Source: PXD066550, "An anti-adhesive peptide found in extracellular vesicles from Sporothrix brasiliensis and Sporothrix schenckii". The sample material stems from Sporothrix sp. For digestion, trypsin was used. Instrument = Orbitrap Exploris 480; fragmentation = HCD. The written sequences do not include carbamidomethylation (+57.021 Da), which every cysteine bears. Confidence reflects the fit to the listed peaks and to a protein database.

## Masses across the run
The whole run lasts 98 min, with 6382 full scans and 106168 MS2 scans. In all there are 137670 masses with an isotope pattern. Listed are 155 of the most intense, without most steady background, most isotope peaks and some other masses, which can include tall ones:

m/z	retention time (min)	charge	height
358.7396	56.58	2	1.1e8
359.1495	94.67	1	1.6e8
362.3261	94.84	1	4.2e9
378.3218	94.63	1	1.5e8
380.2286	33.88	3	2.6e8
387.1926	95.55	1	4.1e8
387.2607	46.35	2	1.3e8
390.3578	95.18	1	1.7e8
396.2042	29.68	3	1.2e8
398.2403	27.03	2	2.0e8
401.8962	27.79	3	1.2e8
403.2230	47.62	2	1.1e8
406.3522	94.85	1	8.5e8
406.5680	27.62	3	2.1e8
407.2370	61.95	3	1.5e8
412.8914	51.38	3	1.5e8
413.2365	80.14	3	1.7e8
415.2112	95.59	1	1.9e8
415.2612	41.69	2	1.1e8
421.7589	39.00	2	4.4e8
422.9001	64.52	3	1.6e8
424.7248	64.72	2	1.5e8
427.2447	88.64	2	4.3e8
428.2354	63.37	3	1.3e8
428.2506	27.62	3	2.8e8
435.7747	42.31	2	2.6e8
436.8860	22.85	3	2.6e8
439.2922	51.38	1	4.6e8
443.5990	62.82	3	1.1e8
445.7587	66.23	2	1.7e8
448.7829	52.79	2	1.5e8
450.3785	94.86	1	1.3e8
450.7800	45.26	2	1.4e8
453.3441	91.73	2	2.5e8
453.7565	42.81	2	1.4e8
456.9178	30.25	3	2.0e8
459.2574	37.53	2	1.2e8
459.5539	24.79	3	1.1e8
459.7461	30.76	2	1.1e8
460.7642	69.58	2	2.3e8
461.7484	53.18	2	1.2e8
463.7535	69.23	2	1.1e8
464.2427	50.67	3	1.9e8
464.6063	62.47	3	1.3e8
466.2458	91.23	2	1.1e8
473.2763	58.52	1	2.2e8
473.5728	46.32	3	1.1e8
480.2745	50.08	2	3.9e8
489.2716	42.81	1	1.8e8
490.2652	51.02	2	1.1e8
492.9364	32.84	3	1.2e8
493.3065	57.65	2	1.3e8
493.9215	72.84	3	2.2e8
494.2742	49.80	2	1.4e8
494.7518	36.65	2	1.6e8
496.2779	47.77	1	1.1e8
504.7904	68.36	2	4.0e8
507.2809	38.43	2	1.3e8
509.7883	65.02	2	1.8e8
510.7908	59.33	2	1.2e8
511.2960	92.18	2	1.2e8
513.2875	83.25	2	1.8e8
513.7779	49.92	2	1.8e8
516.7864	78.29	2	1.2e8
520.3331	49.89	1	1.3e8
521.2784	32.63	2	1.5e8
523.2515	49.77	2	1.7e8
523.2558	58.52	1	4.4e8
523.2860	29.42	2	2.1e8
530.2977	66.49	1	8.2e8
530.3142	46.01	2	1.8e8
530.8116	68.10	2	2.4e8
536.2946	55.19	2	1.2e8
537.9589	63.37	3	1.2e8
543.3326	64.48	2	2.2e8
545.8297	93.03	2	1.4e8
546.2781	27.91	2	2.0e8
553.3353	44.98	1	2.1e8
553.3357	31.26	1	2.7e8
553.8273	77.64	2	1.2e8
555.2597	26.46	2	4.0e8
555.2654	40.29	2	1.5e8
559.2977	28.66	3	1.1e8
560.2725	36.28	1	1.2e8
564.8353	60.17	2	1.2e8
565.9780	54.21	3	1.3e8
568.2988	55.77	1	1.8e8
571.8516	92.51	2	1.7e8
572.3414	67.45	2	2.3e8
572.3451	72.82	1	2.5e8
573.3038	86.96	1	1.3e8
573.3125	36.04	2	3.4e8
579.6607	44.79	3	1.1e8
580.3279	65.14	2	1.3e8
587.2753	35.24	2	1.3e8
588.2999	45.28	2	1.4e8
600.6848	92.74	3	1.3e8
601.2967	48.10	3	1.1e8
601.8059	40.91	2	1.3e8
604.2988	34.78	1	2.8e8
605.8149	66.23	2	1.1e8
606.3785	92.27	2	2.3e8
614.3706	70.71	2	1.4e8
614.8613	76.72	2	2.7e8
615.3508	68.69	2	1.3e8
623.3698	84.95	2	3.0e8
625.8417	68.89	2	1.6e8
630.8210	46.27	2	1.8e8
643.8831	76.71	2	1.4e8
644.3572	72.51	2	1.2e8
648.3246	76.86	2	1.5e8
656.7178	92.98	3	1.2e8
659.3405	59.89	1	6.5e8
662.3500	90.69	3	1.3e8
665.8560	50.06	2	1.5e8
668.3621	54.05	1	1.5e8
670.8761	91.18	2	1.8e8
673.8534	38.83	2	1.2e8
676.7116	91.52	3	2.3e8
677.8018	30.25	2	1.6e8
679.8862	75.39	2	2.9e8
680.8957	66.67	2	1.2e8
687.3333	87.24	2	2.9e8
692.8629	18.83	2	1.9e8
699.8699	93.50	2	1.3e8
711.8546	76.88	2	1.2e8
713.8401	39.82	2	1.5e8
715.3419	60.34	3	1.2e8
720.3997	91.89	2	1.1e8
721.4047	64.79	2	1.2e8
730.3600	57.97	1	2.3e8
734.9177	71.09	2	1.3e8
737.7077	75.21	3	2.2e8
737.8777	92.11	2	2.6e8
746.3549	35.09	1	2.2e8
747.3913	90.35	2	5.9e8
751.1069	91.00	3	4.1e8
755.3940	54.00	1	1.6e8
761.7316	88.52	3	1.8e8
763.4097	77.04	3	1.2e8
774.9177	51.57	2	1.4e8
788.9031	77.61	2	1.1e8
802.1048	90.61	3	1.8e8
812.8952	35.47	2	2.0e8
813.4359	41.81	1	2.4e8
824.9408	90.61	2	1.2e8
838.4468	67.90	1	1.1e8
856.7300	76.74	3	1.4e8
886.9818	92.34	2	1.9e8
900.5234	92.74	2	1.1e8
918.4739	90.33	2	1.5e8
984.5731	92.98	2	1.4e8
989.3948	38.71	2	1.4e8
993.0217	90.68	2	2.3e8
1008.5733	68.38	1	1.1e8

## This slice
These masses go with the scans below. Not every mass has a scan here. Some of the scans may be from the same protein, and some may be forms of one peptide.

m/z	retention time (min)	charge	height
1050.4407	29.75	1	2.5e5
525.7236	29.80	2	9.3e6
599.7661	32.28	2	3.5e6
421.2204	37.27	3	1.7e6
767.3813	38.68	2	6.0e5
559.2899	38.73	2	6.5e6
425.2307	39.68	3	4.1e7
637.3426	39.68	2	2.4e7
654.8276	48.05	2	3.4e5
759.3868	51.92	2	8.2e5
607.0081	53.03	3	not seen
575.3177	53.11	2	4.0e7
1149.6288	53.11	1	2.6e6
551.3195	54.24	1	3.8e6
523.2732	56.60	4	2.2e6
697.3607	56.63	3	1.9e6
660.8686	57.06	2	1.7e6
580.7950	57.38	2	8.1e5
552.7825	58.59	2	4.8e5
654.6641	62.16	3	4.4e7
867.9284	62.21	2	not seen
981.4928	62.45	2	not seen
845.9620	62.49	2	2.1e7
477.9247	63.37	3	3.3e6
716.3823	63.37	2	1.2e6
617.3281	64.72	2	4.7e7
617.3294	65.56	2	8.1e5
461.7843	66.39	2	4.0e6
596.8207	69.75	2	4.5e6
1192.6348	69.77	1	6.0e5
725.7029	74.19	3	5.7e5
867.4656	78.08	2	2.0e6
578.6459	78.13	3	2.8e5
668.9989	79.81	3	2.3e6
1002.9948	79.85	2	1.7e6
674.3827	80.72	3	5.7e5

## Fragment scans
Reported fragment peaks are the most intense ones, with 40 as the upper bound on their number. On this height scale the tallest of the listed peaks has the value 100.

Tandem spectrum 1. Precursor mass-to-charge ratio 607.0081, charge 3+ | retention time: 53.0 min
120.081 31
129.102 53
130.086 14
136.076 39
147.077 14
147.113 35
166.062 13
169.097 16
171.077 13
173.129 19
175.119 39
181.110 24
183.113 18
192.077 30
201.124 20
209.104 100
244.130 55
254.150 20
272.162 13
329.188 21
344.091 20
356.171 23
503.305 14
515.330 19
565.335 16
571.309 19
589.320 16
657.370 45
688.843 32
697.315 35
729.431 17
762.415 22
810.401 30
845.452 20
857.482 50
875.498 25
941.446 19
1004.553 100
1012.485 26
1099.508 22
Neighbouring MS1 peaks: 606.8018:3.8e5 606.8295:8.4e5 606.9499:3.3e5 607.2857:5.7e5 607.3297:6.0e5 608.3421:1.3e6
Fragment annotation: 136.076 [imm(Y)]; 175.119 [y1]; 244.130 [int. AAT]; 329.188 [y7++]; 657.370 [y7]; 762.415 [b8]; 845.452 [y9]; 857.482 [b9-H2O]; 875.498 [b9]
What it could be:
#1 KTIAGGAYIVSTPAAAATR - 0.90
Protein: 60S ribosomal protein L43 (RPL43, A0ABP0BWW5, Sporothrix eucalyptigena)
Apparently also in the isolation window: ISAMIYEETR (2+, m/z 606.80): 201.124 [b2]; 272.162 [b3]; 697.315 [y5]; 810.401 [y6]; 941.446 [y7]; 1012.485 [y8]; 1099.508 [y9]

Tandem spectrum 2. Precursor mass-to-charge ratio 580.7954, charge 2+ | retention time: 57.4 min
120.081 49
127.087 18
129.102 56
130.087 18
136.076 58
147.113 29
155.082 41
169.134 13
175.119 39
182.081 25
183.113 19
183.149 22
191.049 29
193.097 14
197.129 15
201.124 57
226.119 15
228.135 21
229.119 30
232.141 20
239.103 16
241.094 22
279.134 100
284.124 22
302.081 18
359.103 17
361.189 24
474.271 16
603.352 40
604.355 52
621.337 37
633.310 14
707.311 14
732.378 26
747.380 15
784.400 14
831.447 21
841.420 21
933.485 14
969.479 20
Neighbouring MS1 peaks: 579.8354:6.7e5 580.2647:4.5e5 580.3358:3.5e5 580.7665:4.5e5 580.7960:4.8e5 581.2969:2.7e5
Fragment annotation: 129.102 [y1-H2O]; 130.087 [y1-NH3]; 147.113 [y1]; 241.094 [b2-H2O]; 633.310 [y5]; 732.378 [y6]; 831.447 [y7]
What it could be:
#1 [Carbamyl]-NTAVVDEIEK - 0.30
Protein: ATP synthase subunit d, mitochondrial (ATP7, A0ABP0D3H0, Sporothrix eucalyptigena), if the peptide is right

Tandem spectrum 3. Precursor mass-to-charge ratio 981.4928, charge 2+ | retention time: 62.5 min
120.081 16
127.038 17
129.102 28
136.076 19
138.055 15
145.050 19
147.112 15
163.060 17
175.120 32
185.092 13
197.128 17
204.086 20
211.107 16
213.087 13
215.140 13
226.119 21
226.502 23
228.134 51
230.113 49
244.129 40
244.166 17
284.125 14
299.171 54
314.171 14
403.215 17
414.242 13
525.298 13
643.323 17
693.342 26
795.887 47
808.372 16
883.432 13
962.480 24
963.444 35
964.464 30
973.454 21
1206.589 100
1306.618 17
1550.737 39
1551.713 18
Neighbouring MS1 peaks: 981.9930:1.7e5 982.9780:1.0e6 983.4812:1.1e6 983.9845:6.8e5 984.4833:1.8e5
Fragment annotation: 120.081 [imm(F)]; 136.076 [imm(Y)]; 175.120 [y1]; 211.107 [b2-NH3]; 228.134 [b2]; 299.171 [b3]; 693.342 [y5]; 808.372 [y6]; 1206.589 [y10]
What it could be:
#1 VQALSEQPTTVDFAHYR - 0.90
Protein: ATP synthase subunit d, mitochondrial (ATP7, A0ABP0D3H0, Sporothrix eucalyptigena)

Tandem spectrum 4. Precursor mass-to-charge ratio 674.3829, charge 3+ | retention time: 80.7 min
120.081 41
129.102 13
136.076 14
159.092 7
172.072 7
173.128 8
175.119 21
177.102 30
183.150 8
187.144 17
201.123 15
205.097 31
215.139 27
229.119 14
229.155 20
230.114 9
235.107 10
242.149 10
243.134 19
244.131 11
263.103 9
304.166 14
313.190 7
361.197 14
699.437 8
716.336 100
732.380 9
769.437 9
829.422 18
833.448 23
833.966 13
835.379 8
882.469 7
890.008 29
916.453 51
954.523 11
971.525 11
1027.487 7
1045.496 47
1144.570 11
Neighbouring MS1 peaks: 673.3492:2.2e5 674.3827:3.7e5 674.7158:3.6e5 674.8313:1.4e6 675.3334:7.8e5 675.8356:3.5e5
Fragment annotation: 159.092 [imm(W)]; 175.119 [y1]; 215.139 [a2]; 243.134 [b2]; 313.190 [int. IQA]; 361.197 [y2]; 732.380 [y6]; 769.437 [y14++]; 833.448 [y15++]; 890.008 [y16++]; 954.523 [y17++]
What it could be:
#1 LEIQARPPIAVTNAVSWR - 0.90
Protein: AP-1 adaptor complex mu subunit Apm1 (apm1_1, A0ABP0B2F9, Sporothrix eucalyptigena)

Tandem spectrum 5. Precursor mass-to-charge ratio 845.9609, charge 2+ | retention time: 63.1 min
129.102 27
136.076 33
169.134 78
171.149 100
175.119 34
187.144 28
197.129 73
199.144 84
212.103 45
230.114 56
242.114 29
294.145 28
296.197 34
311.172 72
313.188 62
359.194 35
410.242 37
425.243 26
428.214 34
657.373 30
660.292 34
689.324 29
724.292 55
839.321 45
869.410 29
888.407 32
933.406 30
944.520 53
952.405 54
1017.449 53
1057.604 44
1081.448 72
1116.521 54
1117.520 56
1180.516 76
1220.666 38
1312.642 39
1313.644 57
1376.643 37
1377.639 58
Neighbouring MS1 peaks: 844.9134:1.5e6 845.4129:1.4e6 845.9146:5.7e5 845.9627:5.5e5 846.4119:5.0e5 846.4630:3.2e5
Fragment annotation: 136.076 [imm(Y)]; 175.119 [y1]; 187.144 [a2]; 197.129 [b2-H2O]; 657.373 [y7]; 944.520 [y10]; 1057.604 [y11]; 1220.666 [y12]
What it could be:
#1 TIAGGAYIVSTPAAAATR - 0.90
Protein: 60S ribosomal protein L43 (RPL43, A0ABP0BWW5, Sporothrix eucalyptigena)
Apparently also in the isolation window: VVNPVVELDGDEM[Oxidation]TR (2+, m/z 844.91): 199.144 [b2]; 313.188 [b3]; 410.242 [b4]; 724.292 [y6]; 839.321 [y7]; 952.405 [y8]; 1081.448 [y9]; 1180.516 [y10]; 1376.643 [y12]

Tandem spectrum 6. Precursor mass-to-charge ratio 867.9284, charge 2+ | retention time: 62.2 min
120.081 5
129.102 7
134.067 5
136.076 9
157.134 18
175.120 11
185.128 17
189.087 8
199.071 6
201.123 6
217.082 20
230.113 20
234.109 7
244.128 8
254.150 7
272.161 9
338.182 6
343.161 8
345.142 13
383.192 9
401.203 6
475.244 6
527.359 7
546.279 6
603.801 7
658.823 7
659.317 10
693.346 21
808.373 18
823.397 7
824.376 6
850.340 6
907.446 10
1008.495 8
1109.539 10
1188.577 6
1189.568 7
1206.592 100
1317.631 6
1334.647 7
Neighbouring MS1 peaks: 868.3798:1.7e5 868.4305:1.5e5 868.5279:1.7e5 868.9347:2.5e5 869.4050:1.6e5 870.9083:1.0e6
Compared with scan 3, the neutral mass is about 227.13 Da lighter. Recurring here: scan 3's y1, y5, y6 and y10.
Fragment annotation: 120.081 [imm(F)]; 136.076 [imm(Y)]; 157.134 [a2]; 175.120 [y1]; 185.128 [b2]; 189.087 [int. SE-CO]; 199.071 [int. SE-H2O]; 201.123 [int. LS]; 217.082 [int. SE]; 254.150 [b3-H2O]; 272.161 [b3]; 338.182 [y2]; 345.142 [int. SEQ]; 383.192 [b4-H2O]; 401.203 [b4]; 475.244 [y3]; 546.279 [y4]; 603.801 [y10++]; 658.823 [y11-H2O++]; 659.317 [y11-NH3++]; 693.346 [y5]; 808.373 [y6]; 823.397 [y14-H2O++]; 907.446 [y7]; 1008.495 [y8]; 1109.539 [y9]; 1188.577 [y10-H2O]; 1189.568 [b11]; 1206.592 [y10]; 1317.631 [y11-NH3]; 1334.647 [y11]
What it could be:
#1 ALSEQPTTVDFAHYR - 0.99
Protein: ATP synthase subunit d, mitochondrial (ATP7, A0ABP0D3H0, Sporothrix eucalyptigena)

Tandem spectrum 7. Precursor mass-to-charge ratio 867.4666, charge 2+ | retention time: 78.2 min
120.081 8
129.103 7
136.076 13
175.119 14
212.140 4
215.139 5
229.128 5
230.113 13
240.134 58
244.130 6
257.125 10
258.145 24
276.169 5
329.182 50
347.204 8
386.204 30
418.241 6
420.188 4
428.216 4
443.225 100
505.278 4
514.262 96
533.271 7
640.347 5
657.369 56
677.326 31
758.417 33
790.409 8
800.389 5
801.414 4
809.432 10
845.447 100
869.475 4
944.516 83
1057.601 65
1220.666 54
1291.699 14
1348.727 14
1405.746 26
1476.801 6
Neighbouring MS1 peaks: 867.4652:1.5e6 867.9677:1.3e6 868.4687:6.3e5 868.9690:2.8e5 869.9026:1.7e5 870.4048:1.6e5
Compared with scan 5, the neutral mass is about 43.01 Da heavier. Shared peaks include scan 5's y1, y7, y10, y11 and y12.
Fragment annotation: 136.076 [imm(Y)]; 175.119 [y1]; 240.134 [b2-H2O]; 244.130 [int. AAT]; 257.125 [int. AGGA]; 258.145 [b2]; 276.169 [y2]; 329.182 [b3]; 347.204 [y3]; 386.204 [b4]; 418.241 [y4]; 443.225 [b5]; 514.262 [b6]; 640.347 [y7-NH3]; 657.369 [y7]; 677.326 [b7]; 758.417 [y8]; 790.409 [b8]; 845.447 [y9]; 944.516 [y10]; 1057.601 [y11]; 1220.666 [y12]; 1291.699 [y13]; 1348.727 [y14]; 1405.746 [y15]
What it could be:
#1 [Carbamyl]-TIAGGAYIVSTPAAAATR - 0.90
Protein: 60S ribosomal protein L43 (RPL43, A0ABP0BWW5, Sporothrix eucalyptigena)

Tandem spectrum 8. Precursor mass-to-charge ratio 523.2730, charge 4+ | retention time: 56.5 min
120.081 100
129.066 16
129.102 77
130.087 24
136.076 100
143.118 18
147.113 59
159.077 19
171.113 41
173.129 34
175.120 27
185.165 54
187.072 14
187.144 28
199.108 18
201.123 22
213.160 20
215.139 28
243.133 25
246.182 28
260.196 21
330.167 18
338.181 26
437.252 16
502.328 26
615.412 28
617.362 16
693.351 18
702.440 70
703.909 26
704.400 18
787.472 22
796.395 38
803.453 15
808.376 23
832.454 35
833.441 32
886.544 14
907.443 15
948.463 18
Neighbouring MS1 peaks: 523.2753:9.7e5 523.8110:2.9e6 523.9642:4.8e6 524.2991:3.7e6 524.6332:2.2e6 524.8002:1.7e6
Relative to scan 3, the neutral mass is about 128.09 Da heavier. Recurring here: scan 3's y1, y5 and y6.
Fragment annotation: 120.081 [imm(F)]; 136.076 [imm(Y)]; 175.120 [y1]; 330.167 [int. LSE]; 338.181 [y2]; 693.351 [y5]; 808.376 [y6]; 907.443 [y7]
What it could be:
#1 KVQALSEQPTTVDFAHYR - 0.90
Protein: ATP synthase subunit d, mitochondrial (ATP7, A0ABP0D3H0, Sporothrix eucalyptigena)

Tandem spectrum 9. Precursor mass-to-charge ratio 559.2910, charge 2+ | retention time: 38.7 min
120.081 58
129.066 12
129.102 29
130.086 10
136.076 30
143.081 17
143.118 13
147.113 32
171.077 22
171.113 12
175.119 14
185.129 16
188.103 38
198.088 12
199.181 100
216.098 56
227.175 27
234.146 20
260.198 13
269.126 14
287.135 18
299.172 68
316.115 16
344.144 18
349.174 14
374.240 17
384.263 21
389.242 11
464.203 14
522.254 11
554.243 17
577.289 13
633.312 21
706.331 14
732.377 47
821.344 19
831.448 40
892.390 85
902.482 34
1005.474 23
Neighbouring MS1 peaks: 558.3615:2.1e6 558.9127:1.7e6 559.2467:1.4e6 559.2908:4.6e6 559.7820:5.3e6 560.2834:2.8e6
Fragment annotation: 129.102 [y1-H2O]; 130.086 [y1-NH3]; 147.113 [y1]; 188.103 [a2]; 198.088 [b2-H2O]; 216.098 [b2]; 269.126 [b3-H2O]; 287.135 [b3]; 344.144 [int. VDE]; 389.242 [y3]; 633.312 [y5]; 732.377 [y6]; 831.448 [y7]; 902.482 [y8]
What it could be:
#1 NTAVVDEIEK - 0.98
Protein: ATP synthase subunit d, mitochondrial (ATP7, A0ABP0D3H0, Sporothrix eucalyptigena)

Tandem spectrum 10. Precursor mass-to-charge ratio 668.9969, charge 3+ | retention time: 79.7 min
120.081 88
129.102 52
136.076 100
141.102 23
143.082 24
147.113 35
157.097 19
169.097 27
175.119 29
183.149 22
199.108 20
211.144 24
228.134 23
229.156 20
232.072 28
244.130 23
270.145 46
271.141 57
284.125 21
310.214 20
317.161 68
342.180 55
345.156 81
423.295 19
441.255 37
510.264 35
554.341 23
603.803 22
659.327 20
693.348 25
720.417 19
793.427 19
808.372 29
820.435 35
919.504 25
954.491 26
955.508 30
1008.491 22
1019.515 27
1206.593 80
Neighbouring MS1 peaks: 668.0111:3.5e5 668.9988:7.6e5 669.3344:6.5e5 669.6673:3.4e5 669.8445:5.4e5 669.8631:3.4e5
Against scan 3, this peptide measures about 43.00 Da heavier. Shared peaks include scan 3's y1, y5, y6 and y10.
Fragment annotation: 120.081 [imm(F)]; 136.076 [imm(Y)]; 143.082 [b1]; 175.119 [y1]; 271.141 [b2]; 342.180 [b3]; 603.803 [y10++]; 693.348 [y5]; 808.372 [y6]; 1008.491 [y8]; 1206.593 [y10]
What it could be:
#1 [Carbamyl]-VQALSEQPTTVDFAHYR - 0.85
Protein: ATP synthase subunit d, mitochondrial (ATP7, A0ABP0D3H0, Sporothrix eucalyptigena)

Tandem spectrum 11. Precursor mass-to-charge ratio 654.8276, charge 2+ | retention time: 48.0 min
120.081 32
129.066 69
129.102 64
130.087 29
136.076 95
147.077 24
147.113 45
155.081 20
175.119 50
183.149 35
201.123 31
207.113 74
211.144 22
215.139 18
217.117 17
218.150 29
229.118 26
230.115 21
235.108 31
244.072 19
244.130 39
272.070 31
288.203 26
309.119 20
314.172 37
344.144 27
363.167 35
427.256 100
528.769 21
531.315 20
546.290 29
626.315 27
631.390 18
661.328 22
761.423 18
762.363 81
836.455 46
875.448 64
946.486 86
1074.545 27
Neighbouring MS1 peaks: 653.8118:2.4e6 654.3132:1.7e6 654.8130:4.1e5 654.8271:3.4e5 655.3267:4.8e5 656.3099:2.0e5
Fragment annotation: 136.076 [imm(Y)]; 175.119 [y1]; 201.123 [int. EV-CO]; 207.113 [a2]; 215.139 [int. LT]; 229.118 [int. EV]; 235.108 [b2]; 363.167 [b3]; 528.769 [y9-H2O++]; 546.290 [y4]; 762.363 [y6]; 875.448 [y7]; 946.486 [y8]; 1074.545 [y9]
What it could be:
#1 AYQALTDE[Methyl]EVR - 0.40
#2 AYQALTDEE[Methyl]VR - 0.40
The site of the modification is ambiguous.
Protein: Secretory subunit (SEC63, A0ABP0BXA8, Sporothrix eucalyptigena), if the peptide is right

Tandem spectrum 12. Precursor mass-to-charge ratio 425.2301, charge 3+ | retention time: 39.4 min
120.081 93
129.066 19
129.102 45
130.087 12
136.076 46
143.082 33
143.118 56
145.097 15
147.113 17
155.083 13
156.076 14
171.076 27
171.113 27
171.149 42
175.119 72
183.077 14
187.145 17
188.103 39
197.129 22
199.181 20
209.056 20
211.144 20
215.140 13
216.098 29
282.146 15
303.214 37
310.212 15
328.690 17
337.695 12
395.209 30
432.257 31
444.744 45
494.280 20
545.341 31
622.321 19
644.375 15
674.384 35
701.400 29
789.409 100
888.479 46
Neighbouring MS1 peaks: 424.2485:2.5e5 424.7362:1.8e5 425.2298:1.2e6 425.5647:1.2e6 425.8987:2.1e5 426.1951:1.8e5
Against scan 9, this peptide measures about 156.10 Da heavier. Recurring here: scan 9's b2. Shifted by that mass: scan 9's y1 to 303.214 (y2 here), y3 to 545.341 (y4 here), y5 to 789.409 (y6 here), y6 to 888.479 (y7 here).
Fragment annotation: 143.118 [int. AV-CO]; 171.113 [int. AV]; 175.119 [y1]; 188.103 [a2]; 216.098 [b2]; 303.214 [y2]; 328.690 [y5-H2O++]; 337.695 [y5++]; 395.209 [y6++]; 432.257 [y3]; 444.744 [y7++]; 494.280 [y8++]; 545.341 [y4]; 674.384 [y5]; 789.409 [y6]; 888.479 [y7]
What it could be:
#1 NTAVVDEIEKR - 0.99
Protein: ATP synthase subunit d, mitochondrial (ATP7, A0ABP0D3H0, Sporothrix eucalyptigena)

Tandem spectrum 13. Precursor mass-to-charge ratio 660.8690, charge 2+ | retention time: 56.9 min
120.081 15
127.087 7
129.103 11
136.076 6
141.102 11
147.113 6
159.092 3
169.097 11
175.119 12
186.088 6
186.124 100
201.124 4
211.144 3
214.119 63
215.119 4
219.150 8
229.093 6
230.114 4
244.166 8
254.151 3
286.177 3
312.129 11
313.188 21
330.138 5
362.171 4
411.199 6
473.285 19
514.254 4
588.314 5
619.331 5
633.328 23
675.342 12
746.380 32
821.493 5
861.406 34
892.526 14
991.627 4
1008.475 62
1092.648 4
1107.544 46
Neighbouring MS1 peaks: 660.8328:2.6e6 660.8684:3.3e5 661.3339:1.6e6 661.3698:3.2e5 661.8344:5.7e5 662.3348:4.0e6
Fragment annotation: 120.081 [imm(F)]; 129.103 [y1-H2O]; 147.113 [y1]; 229.093 [b2]; 312.129 [b3-H2O]; 330.138 [b3]; 411.199 [b4-H2O]; 821.493 [y7]; 892.526 [y8]; 1092.648 [y10]
What it could be:
#1 [Carbamyl]-GQTVASLQAFKK - 0.35
Protein: ATP synthase subunit d, mitochondrial (ATP7, A0ABP0D3H0, Sporothrix eucalyptigena), if the peptide is right

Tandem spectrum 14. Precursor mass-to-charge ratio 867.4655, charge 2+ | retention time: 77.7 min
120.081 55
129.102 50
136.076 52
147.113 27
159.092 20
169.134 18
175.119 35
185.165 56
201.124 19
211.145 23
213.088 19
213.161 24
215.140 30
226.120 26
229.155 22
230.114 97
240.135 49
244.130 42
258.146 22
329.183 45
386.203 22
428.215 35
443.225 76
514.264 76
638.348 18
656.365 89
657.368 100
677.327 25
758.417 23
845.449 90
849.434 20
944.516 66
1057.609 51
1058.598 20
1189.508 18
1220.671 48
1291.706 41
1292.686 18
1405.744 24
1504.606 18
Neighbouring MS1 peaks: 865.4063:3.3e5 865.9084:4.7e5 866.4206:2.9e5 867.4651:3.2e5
The same precursor as scan 7. The peaks in common include that scan's y7, y8, y9, y10, y11, y12, y13 and y15.
Fragment annotation: 136.076 [imm(Y)]; 175.119 [y1]; 185.165 [int. IV-CO]; 213.161 [int. IV]; 226.120 [int. AAT-H2O]; 240.135 [b2-H2O]; 244.130 [int. AAT]; 258.146 [b2]; 329.183 [b3]; 386.203 [b4]; 443.225 [b5]; 514.264 [b6]; 657.368 [y7]; 677.327 [b7]; 758.417 [y8]; 845.449 [y9]; 944.516 [y10]; 1057.609 [y11]; 1220.671 [y12]; 1291.706 [y13]; 1405.744 [y15]
What it could be:
#1 [Carbamyl]-TIAGGAYIVSTPAAAATR - 0.90
Protein: 60S ribosomal protein L43 (RPL43, A0ABP0BWW5, Sporothrix eucalyptigena)

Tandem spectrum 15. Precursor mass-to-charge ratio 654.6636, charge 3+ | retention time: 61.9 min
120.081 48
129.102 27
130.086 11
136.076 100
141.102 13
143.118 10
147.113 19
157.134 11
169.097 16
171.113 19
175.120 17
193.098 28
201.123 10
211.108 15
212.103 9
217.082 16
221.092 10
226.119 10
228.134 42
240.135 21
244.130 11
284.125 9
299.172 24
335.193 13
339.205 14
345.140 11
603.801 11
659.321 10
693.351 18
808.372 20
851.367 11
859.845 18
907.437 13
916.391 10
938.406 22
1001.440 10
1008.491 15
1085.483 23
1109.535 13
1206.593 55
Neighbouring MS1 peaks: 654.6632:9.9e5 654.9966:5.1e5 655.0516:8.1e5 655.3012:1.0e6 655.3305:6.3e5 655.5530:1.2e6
Same neutral mass as scan 3, in a different charge state. Shared peaks include that scan's b2, b3, y1, y5, y6 and y10.
Fragment annotation: 120.081 [imm(F)]; 136.076 [imm(Y)]; 175.120 [y1]; 201.123 [int. LS]; 211.108 [b2-NH3]; 217.082 [int. SE]; 226.119 [int. QP]; 228.134 [b2]; 299.172 [b3]; 345.140 [int. SEQ]; 603.801 [y10++]; 659.321 [y11-NH3++]; 693.351 [y5]; 808.372 [y6]; 907.437 [y7]; 1008.491 [y8]; 1109.535 [y9]; 1206.593 [y10]
What it could be:
#1 VQALSEQPTTVDFAHYR - 0.99
Protein: ATP synthase subunit d, mitochondrial (ATP7, A0ABP0D3H0, Sporothrix eucalyptigena)

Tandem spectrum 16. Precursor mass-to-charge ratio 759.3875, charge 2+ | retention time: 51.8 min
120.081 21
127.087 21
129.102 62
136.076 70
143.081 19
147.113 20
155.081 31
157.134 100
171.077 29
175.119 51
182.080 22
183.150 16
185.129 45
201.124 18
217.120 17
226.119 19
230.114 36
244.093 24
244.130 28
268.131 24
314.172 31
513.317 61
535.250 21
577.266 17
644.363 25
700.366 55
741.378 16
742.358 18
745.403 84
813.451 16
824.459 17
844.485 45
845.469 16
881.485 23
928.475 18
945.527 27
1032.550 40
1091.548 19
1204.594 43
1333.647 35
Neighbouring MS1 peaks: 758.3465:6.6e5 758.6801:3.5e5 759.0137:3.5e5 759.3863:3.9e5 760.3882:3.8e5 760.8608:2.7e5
Fragment annotation: 157.134 [a2]; 175.119 [y1]; 185.129 [b2]; 201.124 [int. TV]; 314.172 [b3]; 513.317 [y4]; 644.363 [y5]; 745.403 [y6]; 844.485 [y7]; 945.527 [y8]; 1032.550 [y9]; 1204.594 [y11]; 1333.647 [y12]
What it could be:
#1 AIEGDSTVTMPIQR - 0.99
Protein: Secretory subunit (SEC63, A0ABP0BXA8, Sporothrix eucalyptigena)

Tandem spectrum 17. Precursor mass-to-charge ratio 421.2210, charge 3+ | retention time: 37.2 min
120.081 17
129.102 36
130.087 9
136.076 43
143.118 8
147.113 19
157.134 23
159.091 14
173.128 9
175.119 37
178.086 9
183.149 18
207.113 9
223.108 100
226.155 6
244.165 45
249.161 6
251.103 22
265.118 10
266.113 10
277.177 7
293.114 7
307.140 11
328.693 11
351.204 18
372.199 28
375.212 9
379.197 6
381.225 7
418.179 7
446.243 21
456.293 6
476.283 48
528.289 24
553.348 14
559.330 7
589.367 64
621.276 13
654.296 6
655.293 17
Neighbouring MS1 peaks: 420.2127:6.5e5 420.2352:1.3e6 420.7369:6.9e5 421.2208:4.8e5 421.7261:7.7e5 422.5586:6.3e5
Fragment annotation: 129.102 [y1-H2O]; 130.087 [y1-NH3]; 147.113 [y1]; 159.091 [imm(W)]; 178.086 [b3-NH3++]; 307.140 [y2]; 372.199 [b3]; 418.179 [y3-NH3]; 528.289 [b5]; 621.276 [y4]
What it could be:
#1 [Carbamyl]-RTAVGIWQCK - 0.75
Protein: 60S ribosomal protein L43 (RPL43, A0ABP0BWW5, Sporothrix eucalyptigena), if the peptide is right

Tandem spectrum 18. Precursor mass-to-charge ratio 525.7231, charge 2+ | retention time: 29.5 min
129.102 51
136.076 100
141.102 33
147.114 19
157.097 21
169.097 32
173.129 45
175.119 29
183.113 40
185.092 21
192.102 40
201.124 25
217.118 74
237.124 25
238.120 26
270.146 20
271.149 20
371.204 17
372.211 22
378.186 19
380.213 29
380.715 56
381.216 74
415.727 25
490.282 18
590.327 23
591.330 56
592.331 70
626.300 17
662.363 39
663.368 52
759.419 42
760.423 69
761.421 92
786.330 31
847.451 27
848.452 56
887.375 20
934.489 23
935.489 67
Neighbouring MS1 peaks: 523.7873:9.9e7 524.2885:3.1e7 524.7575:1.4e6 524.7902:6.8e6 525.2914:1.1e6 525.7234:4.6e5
Fragment annotation: 129.102 [y1-H2O]; 136.076 [imm(Y)]; 147.114 [y1]; 201.124 [y2-NH3]; 237.124 [a2]; 378.186 [y3]; 626.300 [y5]; 786.330 [y6]; 887.375 [y7]
What it could be:
#1 YTCTFCAK - 0.99
Protein: 60S ribosomal protein L43 (RPL43, A0ABP0BWW5, Sporothrix eucalyptigena)

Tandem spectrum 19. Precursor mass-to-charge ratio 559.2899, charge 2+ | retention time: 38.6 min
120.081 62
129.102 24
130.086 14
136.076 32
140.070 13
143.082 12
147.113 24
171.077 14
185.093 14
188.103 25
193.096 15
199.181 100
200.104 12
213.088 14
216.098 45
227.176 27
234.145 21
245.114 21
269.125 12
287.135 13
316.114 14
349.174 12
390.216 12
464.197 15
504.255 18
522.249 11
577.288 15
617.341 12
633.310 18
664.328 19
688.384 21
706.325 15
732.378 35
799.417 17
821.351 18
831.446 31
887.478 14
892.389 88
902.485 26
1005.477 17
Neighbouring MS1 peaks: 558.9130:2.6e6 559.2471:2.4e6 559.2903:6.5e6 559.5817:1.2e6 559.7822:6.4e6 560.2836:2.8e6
The same precursor as scan 9 and at about the same time. The peaks in common include scan 9's b2, b3, y1, y5, y6, y7 and y8.
Fragment annotation: 129.102 [y1-H2O]; 130.086 [y1-NH3]; 147.113 [y1]; 188.103 [a2]; 216.098 [b2]; 269.125 [b3-H2O]; 287.135 [b3]; 633.310 [y5]; 732.378 [y6]; 831.446 [y7]; 902.485 [y8]
What it could be:
#1 NTAVVDEIEK - 0.99
Protein: ATP synthase subunit d, mitochondrial (ATP7, A0ABP0D3H0, Sporothrix eucalyptigena)

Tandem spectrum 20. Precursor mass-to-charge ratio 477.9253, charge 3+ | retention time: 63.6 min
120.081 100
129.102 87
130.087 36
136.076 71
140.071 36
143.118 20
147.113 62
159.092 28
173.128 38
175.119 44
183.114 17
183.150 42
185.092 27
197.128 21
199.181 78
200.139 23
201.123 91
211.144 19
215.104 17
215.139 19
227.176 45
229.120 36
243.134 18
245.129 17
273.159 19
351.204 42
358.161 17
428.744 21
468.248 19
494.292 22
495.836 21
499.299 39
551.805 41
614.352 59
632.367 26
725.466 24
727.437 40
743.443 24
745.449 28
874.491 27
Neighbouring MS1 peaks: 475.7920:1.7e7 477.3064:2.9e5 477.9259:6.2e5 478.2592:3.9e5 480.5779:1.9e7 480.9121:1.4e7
Fragment annotation: 129.102 [y1-H2O]; 130.087 [y1-NH3]; 147.113 [y1]; 358.161 [int. DLE]; 428.744 [y7-H2O++]; 494.292 [y8++]; 551.805 [y9++]; 614.352 [y5-H2O]; 632.367 [y5]; 727.437 [y6-H2O]; 745.449 [y6]; 874.491 [y7]
What it could be:
#1 ETVDLELKDLEK - 0.99
Protein: ATP synthase subunit d, mitochondrial (ATP7, A0ABP0D3H0, Sporothrix eucalyptigena)

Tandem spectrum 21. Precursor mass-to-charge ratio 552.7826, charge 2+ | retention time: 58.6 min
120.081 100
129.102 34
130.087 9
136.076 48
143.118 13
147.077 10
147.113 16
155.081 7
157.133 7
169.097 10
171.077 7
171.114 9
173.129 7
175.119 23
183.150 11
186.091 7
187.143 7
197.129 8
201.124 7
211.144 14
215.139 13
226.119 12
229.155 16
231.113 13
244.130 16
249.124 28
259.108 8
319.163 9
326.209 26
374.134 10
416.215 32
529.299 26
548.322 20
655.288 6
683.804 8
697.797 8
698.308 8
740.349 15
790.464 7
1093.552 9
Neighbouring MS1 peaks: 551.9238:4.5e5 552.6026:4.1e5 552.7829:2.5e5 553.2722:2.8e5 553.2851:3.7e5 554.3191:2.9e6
Fragment annotation: 120.081 [imm(F)]; 129.102 [y1-H2O]; 130.087 [y1-NH3]; 147.113 [y1]; 244.130 [y2-H2O]; 249.124 [a2]; 259.108 [b2-H2O]; 319.163 [y3]; 374.134 [b3-H2O]; 416.215 [y4]; 529.299 [y5]
What it could be:
#1 EFDAILPGDK - 0.90
Protein: Secretory subunit (SEC63, A0ABP0BXA8, Sporothrix eucalyptigena)

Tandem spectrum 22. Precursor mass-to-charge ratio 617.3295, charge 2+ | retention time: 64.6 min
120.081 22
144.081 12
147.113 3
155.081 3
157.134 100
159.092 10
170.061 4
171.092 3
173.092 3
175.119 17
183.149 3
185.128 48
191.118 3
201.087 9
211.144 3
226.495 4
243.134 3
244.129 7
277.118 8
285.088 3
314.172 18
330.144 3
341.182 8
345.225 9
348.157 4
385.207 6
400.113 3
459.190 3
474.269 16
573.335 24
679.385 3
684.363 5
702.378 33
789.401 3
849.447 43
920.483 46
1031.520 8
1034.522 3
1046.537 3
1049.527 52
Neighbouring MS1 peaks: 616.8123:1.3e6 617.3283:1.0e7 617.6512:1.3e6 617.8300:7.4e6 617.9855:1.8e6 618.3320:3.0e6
Fragment annotation: no ion series assigned
What it could be: no confident match

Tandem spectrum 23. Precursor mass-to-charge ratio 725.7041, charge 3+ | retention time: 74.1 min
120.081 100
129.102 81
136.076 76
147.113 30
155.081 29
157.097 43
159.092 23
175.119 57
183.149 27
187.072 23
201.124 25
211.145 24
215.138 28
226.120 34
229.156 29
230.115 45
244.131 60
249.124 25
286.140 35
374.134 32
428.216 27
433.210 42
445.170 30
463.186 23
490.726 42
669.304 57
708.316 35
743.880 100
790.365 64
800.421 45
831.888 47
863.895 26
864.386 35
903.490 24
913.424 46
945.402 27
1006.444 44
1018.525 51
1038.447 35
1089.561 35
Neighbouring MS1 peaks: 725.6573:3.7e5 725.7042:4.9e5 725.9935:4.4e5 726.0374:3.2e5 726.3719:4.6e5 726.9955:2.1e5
Fragment annotation: 120.081 [imm(F)]; 175.119 [y1]; 249.124 [a2]; 374.134 [b3-H2O]; 445.170 [b4-H2O]; 463.186 [b4]; 743.880 [y15++]; 800.421 [y16++]; 903.490 [y9]; 1018.525 [y10]; 1089.561 [y11]
What it could be:
#1 EFDAILPGDKADSGLATVEAR - 0.90
Protein: Secretory subunit (SEC63, A0ABP0BXA8, Sporothrix eucalyptigena)

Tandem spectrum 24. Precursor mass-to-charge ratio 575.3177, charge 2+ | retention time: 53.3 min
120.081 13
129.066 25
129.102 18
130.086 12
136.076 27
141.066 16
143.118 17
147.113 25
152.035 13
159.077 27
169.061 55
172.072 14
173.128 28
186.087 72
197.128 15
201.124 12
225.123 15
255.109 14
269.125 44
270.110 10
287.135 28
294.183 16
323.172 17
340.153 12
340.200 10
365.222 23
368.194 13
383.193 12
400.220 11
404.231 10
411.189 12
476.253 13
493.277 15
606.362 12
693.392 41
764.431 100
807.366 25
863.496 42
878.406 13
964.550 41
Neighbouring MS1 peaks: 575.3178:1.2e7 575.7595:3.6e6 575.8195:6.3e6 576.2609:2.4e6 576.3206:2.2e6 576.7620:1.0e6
Fragment annotation: 120.081 [imm(F)]; 129.102 [y1-H2O]; 130.086 [y1-NH3]; 141.066 [int. AS-H2O]; 147.113 [y1]; 159.077 [int. AS]; 169.061 [b2-NH3]; 173.128 [int. TV-CO]; 186.087 [b2]; 201.124 [int. TV]; 269.125 [b3-H2O]; 270.110 [b3-NH3]; 287.135 [b3]; 294.183 [y2]; 365.222 [y3]; 368.194 [b4-H2O]; 400.220 [int. QTVA]; 476.253 [y4-NH3]; 493.277 [y4]; 606.362 [y5]; 693.392 [y6]; 764.431 [y7]; 863.496 [y8]; 964.550 [y9]
What it could be:
#1 GQTVASLQAFK - 0.99
Protein: ATP synthase subunit d, mitochondrial (ATP7, A0ABP0D3H0, Sporothrix eucalyptigena)

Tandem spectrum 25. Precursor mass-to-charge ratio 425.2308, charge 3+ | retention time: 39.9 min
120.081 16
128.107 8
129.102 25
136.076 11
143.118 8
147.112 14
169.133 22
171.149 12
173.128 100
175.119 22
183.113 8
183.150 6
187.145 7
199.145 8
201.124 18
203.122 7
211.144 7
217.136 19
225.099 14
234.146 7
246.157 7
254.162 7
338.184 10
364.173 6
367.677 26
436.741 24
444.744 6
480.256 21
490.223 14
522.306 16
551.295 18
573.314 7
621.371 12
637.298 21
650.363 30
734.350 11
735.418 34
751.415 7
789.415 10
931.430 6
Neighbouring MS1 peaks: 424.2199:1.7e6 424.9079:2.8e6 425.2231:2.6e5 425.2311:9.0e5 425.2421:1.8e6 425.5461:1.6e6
The same precursor as scan 12. Recurring here: scan 12's y1, y6 and y7++.
Fragment annotation: 175.119 [y1]; 444.744 [y7++]; 789.415 [y6]
What it could be:
#1 NTAVVDEIEKR - 0.90
Protein: ATP synthase subunit d, mitochondrial (ATP7, A0ABP0D3H0, Sporothrix eucalyptigena)

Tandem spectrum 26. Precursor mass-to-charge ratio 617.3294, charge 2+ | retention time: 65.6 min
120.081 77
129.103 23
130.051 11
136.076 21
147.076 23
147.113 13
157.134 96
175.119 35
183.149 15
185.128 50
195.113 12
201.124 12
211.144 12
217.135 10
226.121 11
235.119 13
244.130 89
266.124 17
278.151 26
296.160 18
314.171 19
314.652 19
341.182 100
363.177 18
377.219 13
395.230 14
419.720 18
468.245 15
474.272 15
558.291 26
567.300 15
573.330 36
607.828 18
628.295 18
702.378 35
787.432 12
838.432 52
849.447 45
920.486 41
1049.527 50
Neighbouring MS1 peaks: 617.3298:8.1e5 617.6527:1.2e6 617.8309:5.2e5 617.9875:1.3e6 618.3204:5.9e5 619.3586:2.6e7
Fragment annotation: no ion series assigned
What it could be: no confident match

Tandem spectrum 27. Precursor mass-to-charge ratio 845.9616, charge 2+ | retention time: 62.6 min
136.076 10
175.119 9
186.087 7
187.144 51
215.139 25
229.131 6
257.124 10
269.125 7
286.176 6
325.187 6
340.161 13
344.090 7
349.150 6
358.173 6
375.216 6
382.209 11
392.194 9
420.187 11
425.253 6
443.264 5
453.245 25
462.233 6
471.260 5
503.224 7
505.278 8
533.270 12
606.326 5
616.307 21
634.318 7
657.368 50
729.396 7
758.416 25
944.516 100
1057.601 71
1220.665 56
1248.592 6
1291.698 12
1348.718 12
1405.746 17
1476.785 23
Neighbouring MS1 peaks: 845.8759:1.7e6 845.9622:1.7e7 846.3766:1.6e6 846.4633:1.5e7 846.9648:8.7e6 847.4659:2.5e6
The same precursor as scan 5. Shared peaks include scan 5's y1, y7, y10, y11 and y12.
Fragment annotation: 136.076 [imm(Y)]; 175.119 [y1]; 186.087 [int. AGG]; 187.144 [a2]; 215.139 [b2]; 257.124 [int. AGGA]; 286.176 [b3]; 325.187 [b4-H2O]; 349.150 [int. GGAY]; 382.209 [b5-H2O]; 443.264 [a6]; 453.245 [b6-H2O]; 471.260 [b6]; 606.326 [a7]; 616.307 [b7-H2O]; 634.318 [b7]; 657.368 [y7]; 729.396 [b8-H2O]; 758.416 [y8]; 944.516 [y10]; 1057.601 [y11]; 1220.665 [y12]; 1291.698 [y13]; 1348.718 [y14]; 1405.746 [y15]; 1476.785 [y16]
What it could be:
#1 TIAGGAYIVSTPAAAATR - 0.99
Protein: 60S ribosomal protein L43 (RPL43, A0ABP0BWW5, Sporothrix eucalyptigena)

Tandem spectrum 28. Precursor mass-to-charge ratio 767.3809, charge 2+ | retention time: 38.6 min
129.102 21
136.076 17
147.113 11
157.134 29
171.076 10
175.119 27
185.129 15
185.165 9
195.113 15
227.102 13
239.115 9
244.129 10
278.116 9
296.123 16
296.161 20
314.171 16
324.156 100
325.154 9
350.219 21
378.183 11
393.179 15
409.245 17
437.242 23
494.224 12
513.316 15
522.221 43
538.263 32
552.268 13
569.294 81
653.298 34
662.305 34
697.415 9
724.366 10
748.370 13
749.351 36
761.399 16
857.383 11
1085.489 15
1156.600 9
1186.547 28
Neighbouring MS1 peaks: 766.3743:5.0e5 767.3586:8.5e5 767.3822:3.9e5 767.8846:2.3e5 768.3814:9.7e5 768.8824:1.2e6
Relative to scan 16, this peptide measures about 15.99 Da heavier. Shared peaks include scan 16's b2, b3, y1 and y4. Shifted by that mass: that scan's y6 to 761.399.
Fragment annotation: 157.134 [a2]; 175.119 [y1]; 185.129 [b2]; 296.161 [b3-H2O]; 314.171 [b3]; 513.316 [y4]; 761.399 [y6]; 1156.600 [y11-CH4SO]
What it could be:
#1 AIEGDSTVTM[Oxidation]PIQR - 0.90
Protein: Secretory subunit (SEC63, A0ABP0BXA8, Sporothrix eucalyptigena)

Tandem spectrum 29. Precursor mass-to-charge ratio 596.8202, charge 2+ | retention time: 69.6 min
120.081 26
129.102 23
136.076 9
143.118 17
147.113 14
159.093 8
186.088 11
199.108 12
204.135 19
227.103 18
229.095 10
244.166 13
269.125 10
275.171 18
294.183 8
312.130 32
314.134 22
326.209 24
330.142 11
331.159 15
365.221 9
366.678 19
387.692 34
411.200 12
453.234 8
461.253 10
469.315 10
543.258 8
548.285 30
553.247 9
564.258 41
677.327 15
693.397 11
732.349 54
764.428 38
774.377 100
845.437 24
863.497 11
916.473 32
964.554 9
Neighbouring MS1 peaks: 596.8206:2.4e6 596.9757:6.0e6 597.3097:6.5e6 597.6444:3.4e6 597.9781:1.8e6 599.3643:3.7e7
Relative to scan 24, this peptide measures about 43.01 Da heavier. Shared peaks include scan 24's y1, y2, y3, y6, y7, y8 and y9. Shifted by that mass: scan 24's b2 to 229.095, b3 to 330.142.
Fragment annotation: 120.081 [imm(F)]; 129.102 [y1-H2O]; 147.113 [y1]; 229.095 [b2]; 294.183 [y2]; 312.130 [b3-H2O]; 330.142 [b3]; 365.221 [y3]; 411.200 [b4-H2O]; 693.397 [y6]; 764.428 [y7]; 863.497 [y8]; 964.554 [y9]
What it could be:
#1 [Carbamyl]-GQTVASLQAFK - 0.85
Protein: ATP synthase subunit d, mitochondrial (ATP7, A0ABP0D3H0, Sporothrix eucalyptigena)

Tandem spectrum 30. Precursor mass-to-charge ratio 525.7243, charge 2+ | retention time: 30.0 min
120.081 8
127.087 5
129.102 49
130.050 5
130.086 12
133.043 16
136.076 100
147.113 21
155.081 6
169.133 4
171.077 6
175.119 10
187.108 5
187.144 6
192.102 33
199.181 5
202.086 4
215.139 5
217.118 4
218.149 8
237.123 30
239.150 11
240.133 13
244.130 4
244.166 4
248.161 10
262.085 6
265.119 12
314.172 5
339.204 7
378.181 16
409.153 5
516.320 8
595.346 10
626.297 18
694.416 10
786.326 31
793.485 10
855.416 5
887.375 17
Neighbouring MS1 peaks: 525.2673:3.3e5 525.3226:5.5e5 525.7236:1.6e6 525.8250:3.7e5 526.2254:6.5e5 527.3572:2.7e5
Same precursor as scan 18. Recurring here: scan 18's y1, y3, y5, y6 and y7.
Fragment annotation: 120.081 [imm(F)]; 129.102 [y1-H2O]; 130.086 [y1-NH3]; 133.043 [imm(C(cam))]; 136.076 [imm(Y)]; 147.113 [y1]; 218.149 [y2]; 237.123 [a2]; 262.085 [int. TC]; 265.119 [b2]; 378.181 [y3]; 409.153 [int. CTF]; 626.297 [y5]; 786.326 [y6]; 887.375 [y7]
What it could be:
#1 YTCTFCAK - 0.99
Protein: 60S ribosomal protein L43 (RPL43, A0ABP0BWW5, Sporothrix eucalyptigena)

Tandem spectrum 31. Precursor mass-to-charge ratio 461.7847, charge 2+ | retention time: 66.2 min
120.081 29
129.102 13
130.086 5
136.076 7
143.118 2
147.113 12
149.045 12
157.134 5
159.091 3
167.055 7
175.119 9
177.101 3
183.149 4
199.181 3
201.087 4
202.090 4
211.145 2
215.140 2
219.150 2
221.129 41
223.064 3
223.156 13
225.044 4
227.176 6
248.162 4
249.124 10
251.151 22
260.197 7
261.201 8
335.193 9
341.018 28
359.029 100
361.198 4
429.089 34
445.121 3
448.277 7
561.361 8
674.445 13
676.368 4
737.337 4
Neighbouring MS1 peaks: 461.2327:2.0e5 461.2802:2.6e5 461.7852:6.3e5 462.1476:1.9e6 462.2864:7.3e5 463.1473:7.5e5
Fragment annotation: 120.081 [imm(F)]; 129.102 [y1-H2O]; 130.086 [y1-NH3]; 147.113 [y1]; 215.140 [b2]; 260.197 [y2]; 561.361 [y5]
What it could be:
#1 TLFSTLLK - 0.70
Protein: Mus7/MMS22 family protein (SEPCBS57363_002608, A0ABP0DGT0, Sporothrix epigloea), if the peptide is right

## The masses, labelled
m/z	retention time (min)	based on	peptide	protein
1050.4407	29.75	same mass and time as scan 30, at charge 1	YTCTFCAK	RPL43
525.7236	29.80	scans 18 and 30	YTCTFCAK	RPL43
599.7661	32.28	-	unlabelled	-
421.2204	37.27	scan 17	[Carbamyl]-RTAVGIWQCK (uncertain)	RPL43, if the peptide is right
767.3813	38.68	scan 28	AIEGDSTVTM[Oxidation]PIQR	SEC63
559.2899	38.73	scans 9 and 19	NTAVVDEIEK	ATP7
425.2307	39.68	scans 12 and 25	NTAVVDEIEKR	ATP7
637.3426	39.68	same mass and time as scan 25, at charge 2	NTAVVDEIEKR	ATP7
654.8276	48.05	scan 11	AYQALTDE[Methyl]EVR (only a guess)	SEC63, if the peptide is right
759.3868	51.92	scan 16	AIEGDSTVTMPIQR	SEC63
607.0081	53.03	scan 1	KTIAGGAYIVSTPAAAATR	RPL43
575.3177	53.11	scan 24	GQTVASLQAFK	ATP7
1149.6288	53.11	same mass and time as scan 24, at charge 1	GQTVASLQAFK	ATP7
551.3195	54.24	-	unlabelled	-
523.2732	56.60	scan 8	KVQALSEQPTTVDFAHYR	ATP7
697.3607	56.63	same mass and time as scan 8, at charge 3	KVQALSEQPTTVDFAHYR	ATP7
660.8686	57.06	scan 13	[Carbamyl]-GQTVASLQAFKK (only a guess)	ATP7, if the peptide is right
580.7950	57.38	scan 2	[Carbamyl]-NTAVVDEIEK (only a guess)	ATP7, if the peptide is right
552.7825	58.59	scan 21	EFDAILPGDK	SEC63
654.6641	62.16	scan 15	VQALSEQPTTVDFAHYR	ATP7
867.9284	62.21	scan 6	ALSEQPTTVDFAHYR	ATP7
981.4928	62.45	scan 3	VQALSEQPTTVDFAHYR	ATP7
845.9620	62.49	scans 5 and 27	TIAGGAYIVSTPAAAATR	RPL43
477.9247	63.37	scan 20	ETVDLELKDLEK	ATP7
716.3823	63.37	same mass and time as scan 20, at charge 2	ETVDLELKDLEK	ATP7
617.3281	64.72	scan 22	unlabelled	-
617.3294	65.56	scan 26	unlabelled	-
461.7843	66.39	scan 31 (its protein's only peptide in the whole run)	TLFSTLLK (uncertain)	Mus7/MMS22 family protein (A0ABP0DGT0), if the peptide is right (rests on one peptide)
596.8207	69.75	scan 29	[Carbamyl]-GQTVASLQAFK	ATP7
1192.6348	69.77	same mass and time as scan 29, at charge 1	[Carbamyl]-GQTVASLQAFK	ATP7
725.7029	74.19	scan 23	EFDAILPGDKADSGLATVEAR	SEC63
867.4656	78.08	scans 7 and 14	[Carbamyl]-TIAGGAYIVSTPAAAATR	RPL43
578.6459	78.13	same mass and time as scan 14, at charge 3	[Carbamyl]-TIAGGAYIVSTPAAAATR	RPL43
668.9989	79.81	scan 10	[Carbamyl]-VQALSEQPTTVDFAHYR	ATP7
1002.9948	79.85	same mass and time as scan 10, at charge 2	[Carbamyl]-VQALSEQPTTVDFAHYR	ATP7
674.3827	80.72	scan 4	LEIQARPPIAVTNAVSWR	AP-1 adaptor complex mu subunit Apm1 (A0ABP0B2F9)

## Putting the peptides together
- Scans 1, 5, 7, 14, 18, 27 and 30: 3 peptides of 60S ribosomal protein L43 (RPL43, A0ABP0BWW5, Sporothrix eucalyptigena). These scans cover residues 37-44 and 62-80 of its 92 residues. Scan 17 may belong here too.
- Scans 3, 6, 8, 9, 10, 12, 15, 19, 20, 24, 25 and 29: 7 peptides of ATP synthase subunit d, mitochondrial (ATP7, A0ABP0D3H0, Sporothrix eucalyptigena). These scans cover residues 23-33, 42-59, 64-74 and 108-119 of its 173 residues. Scans 2 and 13 may belong here too.
- Scans 16, 21, 23 and 28: 3 peptides of Secretory subunit (SEC63, A0ABP0BXA8, Sporothrix eucalyptigena). These scans cover residues 266-286 and 405-418 of its 711 residues. Scan 11 may belong here too.